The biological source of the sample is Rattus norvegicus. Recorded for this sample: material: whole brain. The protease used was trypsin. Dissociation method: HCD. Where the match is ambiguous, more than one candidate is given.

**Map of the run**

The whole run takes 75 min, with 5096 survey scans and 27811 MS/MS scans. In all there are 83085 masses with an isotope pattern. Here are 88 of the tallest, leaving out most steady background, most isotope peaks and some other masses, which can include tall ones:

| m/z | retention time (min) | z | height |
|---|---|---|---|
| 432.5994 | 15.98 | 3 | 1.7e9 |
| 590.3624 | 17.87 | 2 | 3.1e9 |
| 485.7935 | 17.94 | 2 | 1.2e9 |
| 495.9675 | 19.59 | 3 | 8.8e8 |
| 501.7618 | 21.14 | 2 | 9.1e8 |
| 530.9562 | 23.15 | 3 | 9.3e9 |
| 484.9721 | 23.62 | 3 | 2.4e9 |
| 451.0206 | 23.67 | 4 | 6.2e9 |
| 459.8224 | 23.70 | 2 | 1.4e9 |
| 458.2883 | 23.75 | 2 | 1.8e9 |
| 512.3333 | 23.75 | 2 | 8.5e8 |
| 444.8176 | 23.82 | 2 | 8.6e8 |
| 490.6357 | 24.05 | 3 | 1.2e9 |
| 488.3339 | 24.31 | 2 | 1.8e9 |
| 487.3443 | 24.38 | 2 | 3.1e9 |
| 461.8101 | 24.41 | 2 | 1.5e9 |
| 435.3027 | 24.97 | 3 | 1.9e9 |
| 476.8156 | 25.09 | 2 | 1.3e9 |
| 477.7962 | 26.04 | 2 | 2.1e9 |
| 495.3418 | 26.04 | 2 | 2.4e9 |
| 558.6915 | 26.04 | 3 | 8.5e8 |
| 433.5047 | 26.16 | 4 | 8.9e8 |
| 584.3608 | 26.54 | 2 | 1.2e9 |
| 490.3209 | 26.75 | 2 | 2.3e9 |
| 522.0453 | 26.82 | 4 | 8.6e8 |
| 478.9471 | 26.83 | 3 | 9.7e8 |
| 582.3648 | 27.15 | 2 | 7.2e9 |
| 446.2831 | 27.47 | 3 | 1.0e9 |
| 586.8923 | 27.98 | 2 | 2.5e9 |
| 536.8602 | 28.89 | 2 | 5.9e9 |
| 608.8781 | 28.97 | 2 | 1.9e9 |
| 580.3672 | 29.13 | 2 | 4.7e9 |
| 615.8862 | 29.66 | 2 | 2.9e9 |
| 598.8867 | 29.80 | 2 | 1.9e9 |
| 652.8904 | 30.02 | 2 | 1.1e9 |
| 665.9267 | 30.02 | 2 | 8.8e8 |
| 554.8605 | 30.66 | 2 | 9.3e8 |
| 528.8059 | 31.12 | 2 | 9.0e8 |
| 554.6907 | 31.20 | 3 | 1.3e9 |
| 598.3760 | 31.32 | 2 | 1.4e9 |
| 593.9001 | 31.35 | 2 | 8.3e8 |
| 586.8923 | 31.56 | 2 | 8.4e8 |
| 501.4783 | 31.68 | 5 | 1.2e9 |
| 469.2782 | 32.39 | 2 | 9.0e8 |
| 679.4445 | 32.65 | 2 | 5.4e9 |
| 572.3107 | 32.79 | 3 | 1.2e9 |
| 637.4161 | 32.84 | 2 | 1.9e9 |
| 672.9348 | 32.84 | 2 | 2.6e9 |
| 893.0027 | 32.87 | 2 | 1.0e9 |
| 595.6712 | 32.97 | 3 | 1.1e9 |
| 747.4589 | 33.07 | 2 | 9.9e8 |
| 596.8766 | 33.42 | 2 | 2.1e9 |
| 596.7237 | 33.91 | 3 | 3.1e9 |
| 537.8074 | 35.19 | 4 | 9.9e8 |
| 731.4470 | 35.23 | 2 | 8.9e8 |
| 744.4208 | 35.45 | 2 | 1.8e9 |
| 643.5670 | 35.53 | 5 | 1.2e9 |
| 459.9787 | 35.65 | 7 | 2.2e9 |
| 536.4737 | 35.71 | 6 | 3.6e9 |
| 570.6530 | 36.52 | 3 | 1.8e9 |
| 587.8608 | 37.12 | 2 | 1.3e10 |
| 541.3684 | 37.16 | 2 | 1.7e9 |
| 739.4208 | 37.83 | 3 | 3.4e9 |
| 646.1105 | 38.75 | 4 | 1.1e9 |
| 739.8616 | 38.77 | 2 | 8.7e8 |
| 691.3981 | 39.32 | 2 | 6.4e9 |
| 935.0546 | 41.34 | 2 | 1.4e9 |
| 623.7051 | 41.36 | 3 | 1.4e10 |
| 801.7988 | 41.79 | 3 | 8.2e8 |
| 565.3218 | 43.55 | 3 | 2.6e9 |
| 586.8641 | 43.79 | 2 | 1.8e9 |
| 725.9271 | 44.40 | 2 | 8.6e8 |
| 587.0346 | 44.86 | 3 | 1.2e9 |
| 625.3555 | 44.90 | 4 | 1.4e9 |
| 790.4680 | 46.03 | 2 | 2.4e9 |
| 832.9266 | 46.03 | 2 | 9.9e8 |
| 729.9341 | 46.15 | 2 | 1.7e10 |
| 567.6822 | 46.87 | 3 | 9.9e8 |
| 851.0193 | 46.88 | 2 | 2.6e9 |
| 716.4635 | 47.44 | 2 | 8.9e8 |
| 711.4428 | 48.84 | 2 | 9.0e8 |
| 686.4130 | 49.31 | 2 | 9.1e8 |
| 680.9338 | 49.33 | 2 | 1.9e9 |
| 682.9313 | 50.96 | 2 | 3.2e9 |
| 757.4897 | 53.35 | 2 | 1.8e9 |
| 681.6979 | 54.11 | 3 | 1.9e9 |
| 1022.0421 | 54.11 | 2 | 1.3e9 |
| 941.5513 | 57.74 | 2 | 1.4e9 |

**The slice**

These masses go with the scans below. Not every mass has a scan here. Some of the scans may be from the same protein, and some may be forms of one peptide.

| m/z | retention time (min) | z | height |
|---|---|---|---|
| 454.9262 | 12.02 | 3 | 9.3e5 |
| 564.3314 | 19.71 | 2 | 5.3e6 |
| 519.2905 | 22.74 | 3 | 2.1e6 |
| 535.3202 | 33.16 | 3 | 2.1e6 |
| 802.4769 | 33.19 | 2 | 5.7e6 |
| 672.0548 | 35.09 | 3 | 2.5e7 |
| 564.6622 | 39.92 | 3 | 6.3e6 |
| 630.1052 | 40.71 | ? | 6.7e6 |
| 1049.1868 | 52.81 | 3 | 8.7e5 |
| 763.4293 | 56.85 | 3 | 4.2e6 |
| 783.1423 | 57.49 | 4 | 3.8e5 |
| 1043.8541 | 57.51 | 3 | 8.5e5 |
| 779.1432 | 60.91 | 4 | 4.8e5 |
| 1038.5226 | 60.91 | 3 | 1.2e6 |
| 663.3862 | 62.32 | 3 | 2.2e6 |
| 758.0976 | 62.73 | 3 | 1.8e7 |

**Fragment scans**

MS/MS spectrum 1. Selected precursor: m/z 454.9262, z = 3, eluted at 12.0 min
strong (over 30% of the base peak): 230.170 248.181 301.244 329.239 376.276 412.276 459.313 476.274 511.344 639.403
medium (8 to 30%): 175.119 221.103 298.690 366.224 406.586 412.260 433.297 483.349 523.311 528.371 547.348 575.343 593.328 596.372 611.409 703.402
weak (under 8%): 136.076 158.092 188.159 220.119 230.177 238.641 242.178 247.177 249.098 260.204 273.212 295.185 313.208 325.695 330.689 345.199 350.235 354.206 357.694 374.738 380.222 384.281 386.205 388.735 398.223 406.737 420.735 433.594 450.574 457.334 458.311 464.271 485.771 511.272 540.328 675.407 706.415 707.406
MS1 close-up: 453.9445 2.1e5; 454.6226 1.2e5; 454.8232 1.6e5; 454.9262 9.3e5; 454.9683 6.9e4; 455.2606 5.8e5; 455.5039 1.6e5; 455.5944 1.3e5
Ion assignments: 376.276 = y1; 523.311 = y2; 330.689 = y3^2+; 329.239 = b1; 476.274 = b2; 575.343 = b3; 703.402 = b4; 420.735 = b5^2+; 459.313 = y2-CH4SO; 596.372 = y3-CH4SO; 298.690 = y3-CH4SO^2+; 386.205 = y4-NH3^2+; 412.276 = b2-CH4SO; 511.344 = b3-CH4SO; 639.403 = b4-CH4SO; 301.244 = a1; 547.348 = a3; 675.407 = a4; 433.594 = precursor-CH4SO^3+; 230.170 = intact tag
Assignment: (+229.16)-VM(+15.99)VQHM(+15.99)K(+229.16)
Chance of being right: 99%
Source protein: Phosphoinositide phospholipase C (Plcl2, F1M324)

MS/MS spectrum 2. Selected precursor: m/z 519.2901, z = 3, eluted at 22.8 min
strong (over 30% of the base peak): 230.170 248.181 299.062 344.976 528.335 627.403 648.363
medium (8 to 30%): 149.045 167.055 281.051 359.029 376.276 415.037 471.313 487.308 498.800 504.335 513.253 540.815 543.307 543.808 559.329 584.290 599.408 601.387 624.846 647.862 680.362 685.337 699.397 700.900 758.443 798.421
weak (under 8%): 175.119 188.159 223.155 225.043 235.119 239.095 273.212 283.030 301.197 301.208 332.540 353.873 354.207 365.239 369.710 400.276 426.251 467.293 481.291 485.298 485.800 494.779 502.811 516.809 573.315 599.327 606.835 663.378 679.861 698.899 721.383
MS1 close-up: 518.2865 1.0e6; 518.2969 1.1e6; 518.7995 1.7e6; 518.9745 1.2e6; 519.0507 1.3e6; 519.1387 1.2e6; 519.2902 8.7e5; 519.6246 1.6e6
Ion assignments: 175.119 = y1; 513.253 = y4; 584.290 = y5; 685.337 = y6; 798.421 = y7; 301.208 = b1; 400.276 = b2; 471.313 = b3; 528.335 = b4; 627.403 = b5; 758.443 = b6; 273.212 = a1; 599.408 = a5; 230.170 = intact tag
Assignment: (+229.16)-AVAGVMITASHNR
Chance of being right: 99%
Source protein: RCG40012, isoform CRA_a (Pgm2l1, A6I6M0)

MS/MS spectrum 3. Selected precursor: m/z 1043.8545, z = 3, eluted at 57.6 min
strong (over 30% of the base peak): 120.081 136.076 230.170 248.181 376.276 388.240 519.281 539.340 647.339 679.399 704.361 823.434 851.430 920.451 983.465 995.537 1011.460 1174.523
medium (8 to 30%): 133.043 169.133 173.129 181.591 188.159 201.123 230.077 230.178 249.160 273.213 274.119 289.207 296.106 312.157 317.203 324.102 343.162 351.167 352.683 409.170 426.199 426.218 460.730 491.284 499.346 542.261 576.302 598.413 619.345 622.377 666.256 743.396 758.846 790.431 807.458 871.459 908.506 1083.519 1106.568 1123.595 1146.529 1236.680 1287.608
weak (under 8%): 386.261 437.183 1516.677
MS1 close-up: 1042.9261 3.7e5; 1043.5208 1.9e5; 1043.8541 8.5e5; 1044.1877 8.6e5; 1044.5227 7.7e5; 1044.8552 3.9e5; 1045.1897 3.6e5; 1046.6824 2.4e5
Ion assignments: 376.276 = y1; 539.340 = y2; 743.396 = y4; 871.459 = y5; 317.203 = b1; 388.240 = b2; 519.281 = b3; 576.302 = b4; 647.339 = b5; 704.361 = b6; 851.430 = b7; 1011.460 = b8; 1174.523 = b9; 1287.608 = b10; 1516.677 = b12; 622.377 = y3-CH4SO; 679.399 = y4-CH4SO; 807.458 = y5-CH4SO; 908.506 = y6-CH4SO; 995.537 = y7-CH4SO; 1123.595 = y8-CH4SO; 1236.680 = y9-CH4SO; 289.207 = a1; 491.284 = a3; 619.345 = a5; 823.434 = a7; 983.465 = a8; 1146.529 = a9; 173.129 = TV-CO internal; 201.123 = TV internal; 230.077 = ND internal; 296.106 = C(+57.02)Y-CO internal; 324.102 = C(+57.02)Y internal; 343.162 = IND internal; 437.183 = C(+57.02)YI internal; 120.081 = imm. F; 133.043 = imm. C(cam); 136.076 = imm. Y; 230.170 = intact tag
Assignment: (+229.16)-SAMGAGFC(+57.02)YINDLTVIQSTQGM(+15.99)YK(+229.16)
Chance of being right: 99%
Source protein: RCG40012, isoform CRA_a (Pgm2l1, A6I6M0)

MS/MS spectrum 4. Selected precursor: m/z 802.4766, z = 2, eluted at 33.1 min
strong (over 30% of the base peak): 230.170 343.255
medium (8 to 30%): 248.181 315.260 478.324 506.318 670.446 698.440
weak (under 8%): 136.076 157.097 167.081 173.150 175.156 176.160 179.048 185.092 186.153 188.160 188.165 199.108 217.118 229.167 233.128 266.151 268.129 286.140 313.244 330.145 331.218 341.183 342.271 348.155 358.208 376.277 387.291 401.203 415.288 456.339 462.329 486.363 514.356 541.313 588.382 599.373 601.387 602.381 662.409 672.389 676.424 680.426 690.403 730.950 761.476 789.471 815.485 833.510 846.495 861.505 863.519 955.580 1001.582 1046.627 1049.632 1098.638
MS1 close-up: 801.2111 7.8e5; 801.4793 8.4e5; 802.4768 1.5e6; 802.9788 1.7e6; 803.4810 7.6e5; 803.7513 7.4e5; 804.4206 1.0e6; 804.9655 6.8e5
Ion assignments: 217.118 = y2; 401.203 = y4; 815.485 = y6; 1001.582 = y8; 1098.638 = y9; 343.255 = b1; 506.318 = b2; 690.403 = b4; 789.471 = b5; 846.495 = b6; 602.381 = b7^2+; 199.108 = y2-H2O; 286.140 = y3-H2O; 541.313 = y9-NH3^2+; 672.389 = b4-H2O; 315.260 = a1; 478.324 = a2; 662.409 = a4; 761.476 = a5; 330.145 = YPS-H2O internal; 341.183 = PSVG internal; 348.155 = YPS internal; 514.356 = VGK(+229.16) internal; 599.373 = GK(+229.16)PS internal; 601.387 = SVGK(+229.16) internal; 698.440 = PSVGK(+229.16) internal; 136.076 = imm. Y; 230.170 = intact tag
Assignment: (+229.16)-LYPSVGK(+229.16)PSTP
Chance of being right: 99%
Source protein: Mitochondrial fission process protein 1 (Mtfp1, A0ABK0M5K9)

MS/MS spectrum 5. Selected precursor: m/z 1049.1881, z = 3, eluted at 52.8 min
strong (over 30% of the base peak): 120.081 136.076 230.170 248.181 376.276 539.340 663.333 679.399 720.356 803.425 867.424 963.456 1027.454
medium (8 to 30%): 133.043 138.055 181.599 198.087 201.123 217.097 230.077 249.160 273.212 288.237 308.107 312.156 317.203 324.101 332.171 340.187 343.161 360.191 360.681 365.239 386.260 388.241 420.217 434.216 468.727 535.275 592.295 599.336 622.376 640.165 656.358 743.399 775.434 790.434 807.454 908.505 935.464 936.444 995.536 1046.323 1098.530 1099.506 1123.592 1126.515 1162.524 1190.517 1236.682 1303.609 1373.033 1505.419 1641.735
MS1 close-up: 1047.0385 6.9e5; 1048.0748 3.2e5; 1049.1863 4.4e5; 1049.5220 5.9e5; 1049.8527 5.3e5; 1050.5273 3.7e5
Compared with scan 3, the neutral mass is about 16.00 Da heavier. Recurring here: scan 3's b1, b2, y1, y2 and y4. Moved by the same mass: scan 3's b3 to 535.275, b4 to 592.295, b5 to 663.333, b6 to 720.356, b7 to 867.424.
Ion assignments: 376.276 = y1; 539.340 = y2; 743.399 = y4; 317.203 = b1; 388.241 = b2; 535.275 = b3; 592.295 = b4; 663.333 = b5; 720.356 = b6; 867.424 = b7; 1027.454 = b8; 1190.517 = b9; 1303.609 = b10; 622.376 = y3-CH4SO; 679.399 = y4-CH4SO; 807.454 = y5-CH4SO; 908.505 = y6-CH4SO; 995.536 = y7-CH4SO; 1123.592 = y8-CH4SO; 1236.682 = y9-CH4SO; 599.336 = b5-CH4SO; 656.358 = b6-CH4SO; 803.425 = b7-CH4SO; 963.456 = b8-CH4SO; 1126.515 = b9-CH4SO; 1162.524 = a9; 343.161 = IND internal; 120.081 = imm. F; 133.043 = imm. C(cam); 136.076 = imm. Y; 230.170 = intact tag
Assignment: (+229.16)-SAM(+15.99)GAGFC(+57.02)YINDLTVIQSTQGM(+15.99)YK(+229.16)
Chance of being right: 99%
Source protein: RCG40012, isoform CRA_a (Pgm2l1, A6I6M0)

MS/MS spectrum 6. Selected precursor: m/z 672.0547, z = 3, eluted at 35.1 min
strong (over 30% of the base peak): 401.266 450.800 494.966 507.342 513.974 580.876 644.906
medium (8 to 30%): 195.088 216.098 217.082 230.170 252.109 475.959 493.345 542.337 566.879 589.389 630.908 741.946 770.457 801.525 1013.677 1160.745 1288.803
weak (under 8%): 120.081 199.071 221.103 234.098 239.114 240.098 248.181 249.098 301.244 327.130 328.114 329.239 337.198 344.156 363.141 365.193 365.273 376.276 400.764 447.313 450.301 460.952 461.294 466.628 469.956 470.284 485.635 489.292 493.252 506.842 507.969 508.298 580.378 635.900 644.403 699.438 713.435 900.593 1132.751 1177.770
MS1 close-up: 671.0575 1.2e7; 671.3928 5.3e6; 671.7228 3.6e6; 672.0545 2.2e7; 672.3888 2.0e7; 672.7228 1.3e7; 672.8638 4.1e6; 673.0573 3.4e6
Ion assignments: 329.239 = b1; 801.525 = b3; 401.266 = b3^2+; 900.593 = b4; 450.800 = b4^2+; 1013.677 = b5; 507.342 = b5^2+; 1160.745 = b6; 580.876 = b6^2+; 1288.803 = b7; 644.906 = b7^2+; 713.435 = b8^2+; 741.946 = b9^2+; 770.457 = b10^2+; 216.098 = y2-H2O; 217.082 = y2-NH3; 344.156 = y3-H2O; 635.900 = b7-H2O^2+; 301.244 = a1; 1132.751 = a6; 195.088 = HG internal; 252.109 = HGG internal; 365.193 = HGGI internal; 120.081 = imm. F; 230.170 = intact tag
Assignment: (+229.16)-VK(+229.16)DVLFQHGGIQQS
Chance of being right: 99%
Source protein: Phosphopantothenoylcysteine decarboxylase (Ppcdc, A0A8I6A6H7)

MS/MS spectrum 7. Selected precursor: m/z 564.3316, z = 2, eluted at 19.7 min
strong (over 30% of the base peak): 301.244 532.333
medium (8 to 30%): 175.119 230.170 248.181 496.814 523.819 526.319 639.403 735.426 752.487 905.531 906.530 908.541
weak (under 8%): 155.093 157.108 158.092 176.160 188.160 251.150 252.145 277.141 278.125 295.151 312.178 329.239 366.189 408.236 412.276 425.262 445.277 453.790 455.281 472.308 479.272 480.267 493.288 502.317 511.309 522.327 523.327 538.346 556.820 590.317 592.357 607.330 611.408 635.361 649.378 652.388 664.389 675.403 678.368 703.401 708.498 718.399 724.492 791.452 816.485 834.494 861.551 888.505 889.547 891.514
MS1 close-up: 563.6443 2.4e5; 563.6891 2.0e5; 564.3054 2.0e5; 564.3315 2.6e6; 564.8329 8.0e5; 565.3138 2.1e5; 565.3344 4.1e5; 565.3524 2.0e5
Ion assignments: 175.119 = y1; 312.178 = y2; 425.262 = y3; 538.346 = y4; 652.388 = y5; 329.239 = b1; 590.317 = b3; 703.401 = b4; 816.485 = b5; 157.108 = y1-H2O; 158.092 = y1-NH3; 295.151 = y2-NH3; 408.236 = y3-NH3; 635.361 = y5-NH3; 735.426 = y6-CH4SO; 412.276 = b2-CH4SO; 526.319 = b3-CH4SO; 639.403 = b4-CH4SO; 752.487 = b5-CH4SO; 889.547 = b6-CH4SO; 301.244 = a1; 675.403 = a4; 532.333 = precursor-CH4SO^2+; 230.170 = intact tag
Assignment: (+229.16)-VM(+15.99)NILHR
Chance of being right: 99%
Source protein: NADH-ubiquinone oxidoreductase 75 kDa subunit, mitochondrial (Ndufs1, Q66HF1)

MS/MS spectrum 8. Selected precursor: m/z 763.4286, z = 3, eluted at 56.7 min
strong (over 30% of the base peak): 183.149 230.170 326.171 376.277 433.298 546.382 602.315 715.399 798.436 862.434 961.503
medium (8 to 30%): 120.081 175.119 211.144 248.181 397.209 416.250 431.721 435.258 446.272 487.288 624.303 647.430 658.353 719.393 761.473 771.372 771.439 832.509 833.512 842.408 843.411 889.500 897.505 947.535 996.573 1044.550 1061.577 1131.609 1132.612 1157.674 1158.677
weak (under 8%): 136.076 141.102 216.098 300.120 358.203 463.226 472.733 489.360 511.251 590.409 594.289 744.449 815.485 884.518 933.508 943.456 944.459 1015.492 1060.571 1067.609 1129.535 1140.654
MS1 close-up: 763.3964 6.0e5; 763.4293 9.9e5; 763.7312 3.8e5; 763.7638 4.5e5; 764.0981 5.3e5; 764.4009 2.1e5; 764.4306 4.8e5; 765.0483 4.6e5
Ion assignments: 376.277 = y1; 433.298 = y2; 546.382 = y3; 647.430 = y4; 761.473 = y5; 832.509 = y6; 947.535 = y7; 1157.674 = y9; 416.250 = b1; 487.288 = b2; 602.315 = b3; 715.399 = b4; 862.434 = b5; 961.503 = b6; 1060.571 = b7; 1131.609 = b8; 744.449 = y5-NH3; 815.485 = y6-NH3; 1140.654 = y9-NH3; 798.436 = b5-CH4SO; 897.505 = b6-CH4SO; 996.573 = b7-CH4SO; 1067.609 = b8-CH4SO; 933.508 = a6; 183.149 = PL-CO internal; 211.144 = PL internal; 216.098 = NT internal; 326.171 = PLD internal; 397.209 = APLD internal; 511.251 = PLDAN internal; 230.170 = intact tag; 833.512 = y6 iso1; 1061.577 = b7 iso1; 1132.612 = b8 iso1; 1158.677 = y9 iso1
Assignment: (+229.16)-WADLM(+15.99)VVAPLDANTLGK(+229.16)
Chance of being right: 99%
Source protein: Phosphopantothenoylcysteine decarboxylase (Ppcdc, A0A8I6A6H7)

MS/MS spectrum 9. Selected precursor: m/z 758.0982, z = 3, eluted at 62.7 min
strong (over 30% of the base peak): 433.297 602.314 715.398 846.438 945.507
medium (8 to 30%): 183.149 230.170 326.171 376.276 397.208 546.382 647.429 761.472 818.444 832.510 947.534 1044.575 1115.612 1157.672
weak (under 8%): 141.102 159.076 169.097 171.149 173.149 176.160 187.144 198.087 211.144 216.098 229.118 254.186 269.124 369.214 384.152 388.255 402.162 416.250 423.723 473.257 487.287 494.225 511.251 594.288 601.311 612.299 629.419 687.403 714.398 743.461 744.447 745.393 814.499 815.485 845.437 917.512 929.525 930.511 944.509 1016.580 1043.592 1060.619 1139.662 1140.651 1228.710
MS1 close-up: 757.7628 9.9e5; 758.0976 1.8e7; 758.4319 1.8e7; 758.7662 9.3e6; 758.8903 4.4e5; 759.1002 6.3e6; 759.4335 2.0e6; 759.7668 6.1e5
Relative to scan 8, the neutral mass is about 15.99 Da lighter. Shared peaks include that scan's y1, y2, y3, y4, y5, y6, y7 and y9. Shifted by that mass: that scan's b5 to 846.438, b6 to 945.507, b7 to 1044.575, b8 to 1115.612.
Ion assignments: 376.276 = y1; 433.297 = y2; 546.382 = y3; 647.429 = y4; 761.472 = y5; 832.510 = y6; 947.534 = y7; 1060.619 = y8; 1157.672 = y9; 1228.710 = y10; 416.250 = b1; 487.287 = b2; 602.314 = b3; 715.398 = b4; 846.438 = b5; 945.507 = b6; 1044.575 = b7; 1115.612 = b8; 629.419 = y4-H2O; 743.461 = y5-H2O; 744.447 = y5-NH3; 814.499 = y6-H2O; 815.485 = y6-NH3; 929.525 = y7-H2O; 930.511 = y7-NH3; 1043.592 = y8-NH3; 1139.662 = y9-H2O; 1140.651 = y9-NH3; 388.255 = a1; 687.403 = a4; 818.444 = a5; 917.512 = a6; 1016.580 = a7; 141.102 = AP-CO internal; 169.097 = AP internal; 183.149 = PL-CO internal; 198.087 = NT-H2O internal; 211.144 = PL internal; 216.098 = NT internal; 229.118 = DL internal; 326.171 = PLD internal; 397.208 = APLD internal; 402.162 = DANT internal; 511.251 = PLDAN internal; 612.299 = PLDANT internal; 230.170 = intact tag
Assignment: (+229.16)-WADLMVVAPLDANTLGK(+229.16)
Chance of being right: 99%
Source protein: Phosphopantothenoylcysteine decarboxylase (Ppcdc, A0A8I6A6H7)

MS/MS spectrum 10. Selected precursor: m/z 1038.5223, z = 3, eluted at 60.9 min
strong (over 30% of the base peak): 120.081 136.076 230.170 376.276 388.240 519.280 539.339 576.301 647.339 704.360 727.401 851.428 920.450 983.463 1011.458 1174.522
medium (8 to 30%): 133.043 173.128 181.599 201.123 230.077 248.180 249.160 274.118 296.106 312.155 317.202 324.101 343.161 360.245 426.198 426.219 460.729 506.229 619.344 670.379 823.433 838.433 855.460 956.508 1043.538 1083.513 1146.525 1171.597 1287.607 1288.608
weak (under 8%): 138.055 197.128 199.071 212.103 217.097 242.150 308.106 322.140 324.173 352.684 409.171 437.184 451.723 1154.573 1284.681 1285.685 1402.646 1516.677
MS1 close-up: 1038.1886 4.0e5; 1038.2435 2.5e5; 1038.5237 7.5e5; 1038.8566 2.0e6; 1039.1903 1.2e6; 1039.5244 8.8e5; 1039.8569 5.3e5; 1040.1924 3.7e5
Compared with scan 3, the neutral mass is about 16.00 Da lighter. The peaks in common include that scan's b6, b7, b8, b9, b10, b12, y1 and y2. Moved by the same mass: that scan's y4 to 727.401, y5 to 855.460.
Ion assignments: 376.276 = y1; 539.339 = y2; 670.379 = y3; 727.401 = y4; 855.460 = y5; 956.508 = y6; 1043.538 = y7; 1171.597 = y8; 1284.681 = y9; 317.202 = b1; 388.240 = b2; 519.280 = b3; 576.301 = b4; 647.339 = b5; 704.360 = b6; 851.428 = b7; 1011.458 = b8; 1174.522 = b9; 1287.607 = b10; 1516.677 = b12; 838.433 = y5-NH3; 1154.573 = y8-NH3; 360.245 = a2; 619.344 = a5; 823.433 = a7; 983.463 = a8; 1146.525 = a9; 173.128 = TV-CO internal; 201.123 = TV internal; 230.077 = ND internal; 242.150 = IQ internal; 296.106 = C(+57.02)Y-CO internal; 308.106 = FC(+57.02) internal; 324.101 = C(+57.02)Y internal; 343.161 = IND internal; 437.184 = C(+57.02)YI internal; 120.081 = imm. F; 133.043 = imm. C(cam); 136.076 = imm. Y; 230.170 = intact tag; 1285.685 = y9 iso1; 1288.608 = b10 iso1
Assignment: (+229.16)-SAMGAGFC(+57.02)YINDLTVIQSTQGMYK(+229.16)
Chance of being right: 99%
Source protein: RCG40012, isoform CRA_a (Pgm2l1, A6I6M0)

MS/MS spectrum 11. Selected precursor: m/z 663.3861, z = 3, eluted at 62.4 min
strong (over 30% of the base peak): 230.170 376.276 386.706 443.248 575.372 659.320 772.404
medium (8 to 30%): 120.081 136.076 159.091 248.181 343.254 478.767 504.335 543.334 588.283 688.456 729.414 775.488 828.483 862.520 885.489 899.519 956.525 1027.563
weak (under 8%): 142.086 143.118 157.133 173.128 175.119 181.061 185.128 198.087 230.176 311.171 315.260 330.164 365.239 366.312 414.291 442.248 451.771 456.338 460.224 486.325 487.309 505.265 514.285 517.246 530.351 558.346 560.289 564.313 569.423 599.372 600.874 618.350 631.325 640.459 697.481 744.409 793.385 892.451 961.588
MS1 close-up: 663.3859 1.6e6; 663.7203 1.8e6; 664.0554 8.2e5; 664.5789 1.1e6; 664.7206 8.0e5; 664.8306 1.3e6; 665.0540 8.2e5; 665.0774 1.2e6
Ion assignments: 376.276 = y1; 504.335 = y2; 575.372 = y3; 688.456 = y4; 775.488 = y5; 862.520 = y6; 961.588 = y7; 460.224 = b2; 517.246 = b3; 588.283 = b4; 659.320 = b5; 772.404 = b6; 885.489 = b7; 956.525 = b8; 1027.563 = b9; 486.325 = y2-H2O; 487.309 = y2-NH3; 558.346 = y3-NH3; 543.334 = y9-H2O^2+; 560.289 = a4; 631.325 = a5; 744.409 = a6; 157.133 = AI-CO internal; 185.128 = AI internal; 230.170 = intact tag
Assignment: (+229.16)-DDGAAILAAVSSIAQK(+229.16)
Chance of being right: 99%
Source protein: NADH-ubiquinone oxidoreductase 75 kDa subunit, mitochondrial (Ndufs1, Q66HF1)

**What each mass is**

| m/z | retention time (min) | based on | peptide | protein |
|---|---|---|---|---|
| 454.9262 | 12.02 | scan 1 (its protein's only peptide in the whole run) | (+229.16)-VM(+15.99)VQHM(+15.99)K(+229.16) | Plcl2 (rests on one peptide) |
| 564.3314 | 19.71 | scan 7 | (+229.16)-VM(+15.99)NILHR | Ndufs1 |
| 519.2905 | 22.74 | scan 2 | (+229.16)-AVAGVMITASHNR | Pgm2l1 |
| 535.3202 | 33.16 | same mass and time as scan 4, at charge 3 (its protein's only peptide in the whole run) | (+229.16)-LYPSVGK(+229.16)PSTP | Mtfp1 (rests on one peptide) |
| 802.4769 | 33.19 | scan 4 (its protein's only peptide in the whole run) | (+229.16)-LYPSVGK(+229.16)PSTP | Mtfp1 (rests on one peptide) |
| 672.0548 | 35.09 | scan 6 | (+229.16)-VK(+229.16)DVLFQHGGIQQS | Ppcdc |
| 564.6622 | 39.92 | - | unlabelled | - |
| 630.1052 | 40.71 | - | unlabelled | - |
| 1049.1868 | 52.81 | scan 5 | (+229.16)-SAM(+15.99)GAGFC(+57.02)YINDLTVIQSTQGM(+15.99)YK(+229.16) | Pgm2l1 |
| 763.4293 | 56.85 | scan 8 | (+229.16)-WADLM(+15.99)VVAPLDANTLGK(+229.16) | Ppcdc |
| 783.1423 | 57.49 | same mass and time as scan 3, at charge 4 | (+229.16)-SAMGAGFC(+57.02)YINDLTVIQSTQGM(+15.99)YK(+229.16) | Pgm2l1 |
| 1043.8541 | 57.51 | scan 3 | (+229.16)-SAMGAGFC(+57.02)YINDLTVIQSTQGM(+15.99)YK(+229.16) | Pgm2l1 |
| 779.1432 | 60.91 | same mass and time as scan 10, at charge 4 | (+229.16)-SAMGAGFC(+57.02)YINDLTVIQSTQGMYK(+229.16) | Pgm2l1 |
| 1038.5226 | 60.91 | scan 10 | (+229.16)-SAMGAGFC(+57.02)YINDLTVIQSTQGMYK(+229.16) | Pgm2l1 |
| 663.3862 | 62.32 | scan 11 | (+229.16)-DDGAAILAAVSSIAQK(+229.16) | Ndufs1 |
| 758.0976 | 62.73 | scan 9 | (+229.16)-WADLMVVAPLDANTLGK(+229.16) | Ppcdc |

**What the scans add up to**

- Scans 2, 3, 5 and 10: 2 peptides of RCG40012, isoform CRA_a (Pgm2l1, A6I6M0). These scans cover residues 74-97 and 166-178 of its 621 residues.
- Scans 6, 8 and 9: 2 peptides of Phosphopantothenoylcysteine decarboxylase (Ppcdc, A0A8I6A6H7). These scans cover residues 151-167 and 248-261 of its 261 residues.
- Scans 7 and 11: 2 peptides of NADH-ubiquinone oxidoreductase 75 kDa subunit, mitochondrial (Ndufs1, Q66HF1). These scans cover residues 484-499 and 512-518 of its 727 residues.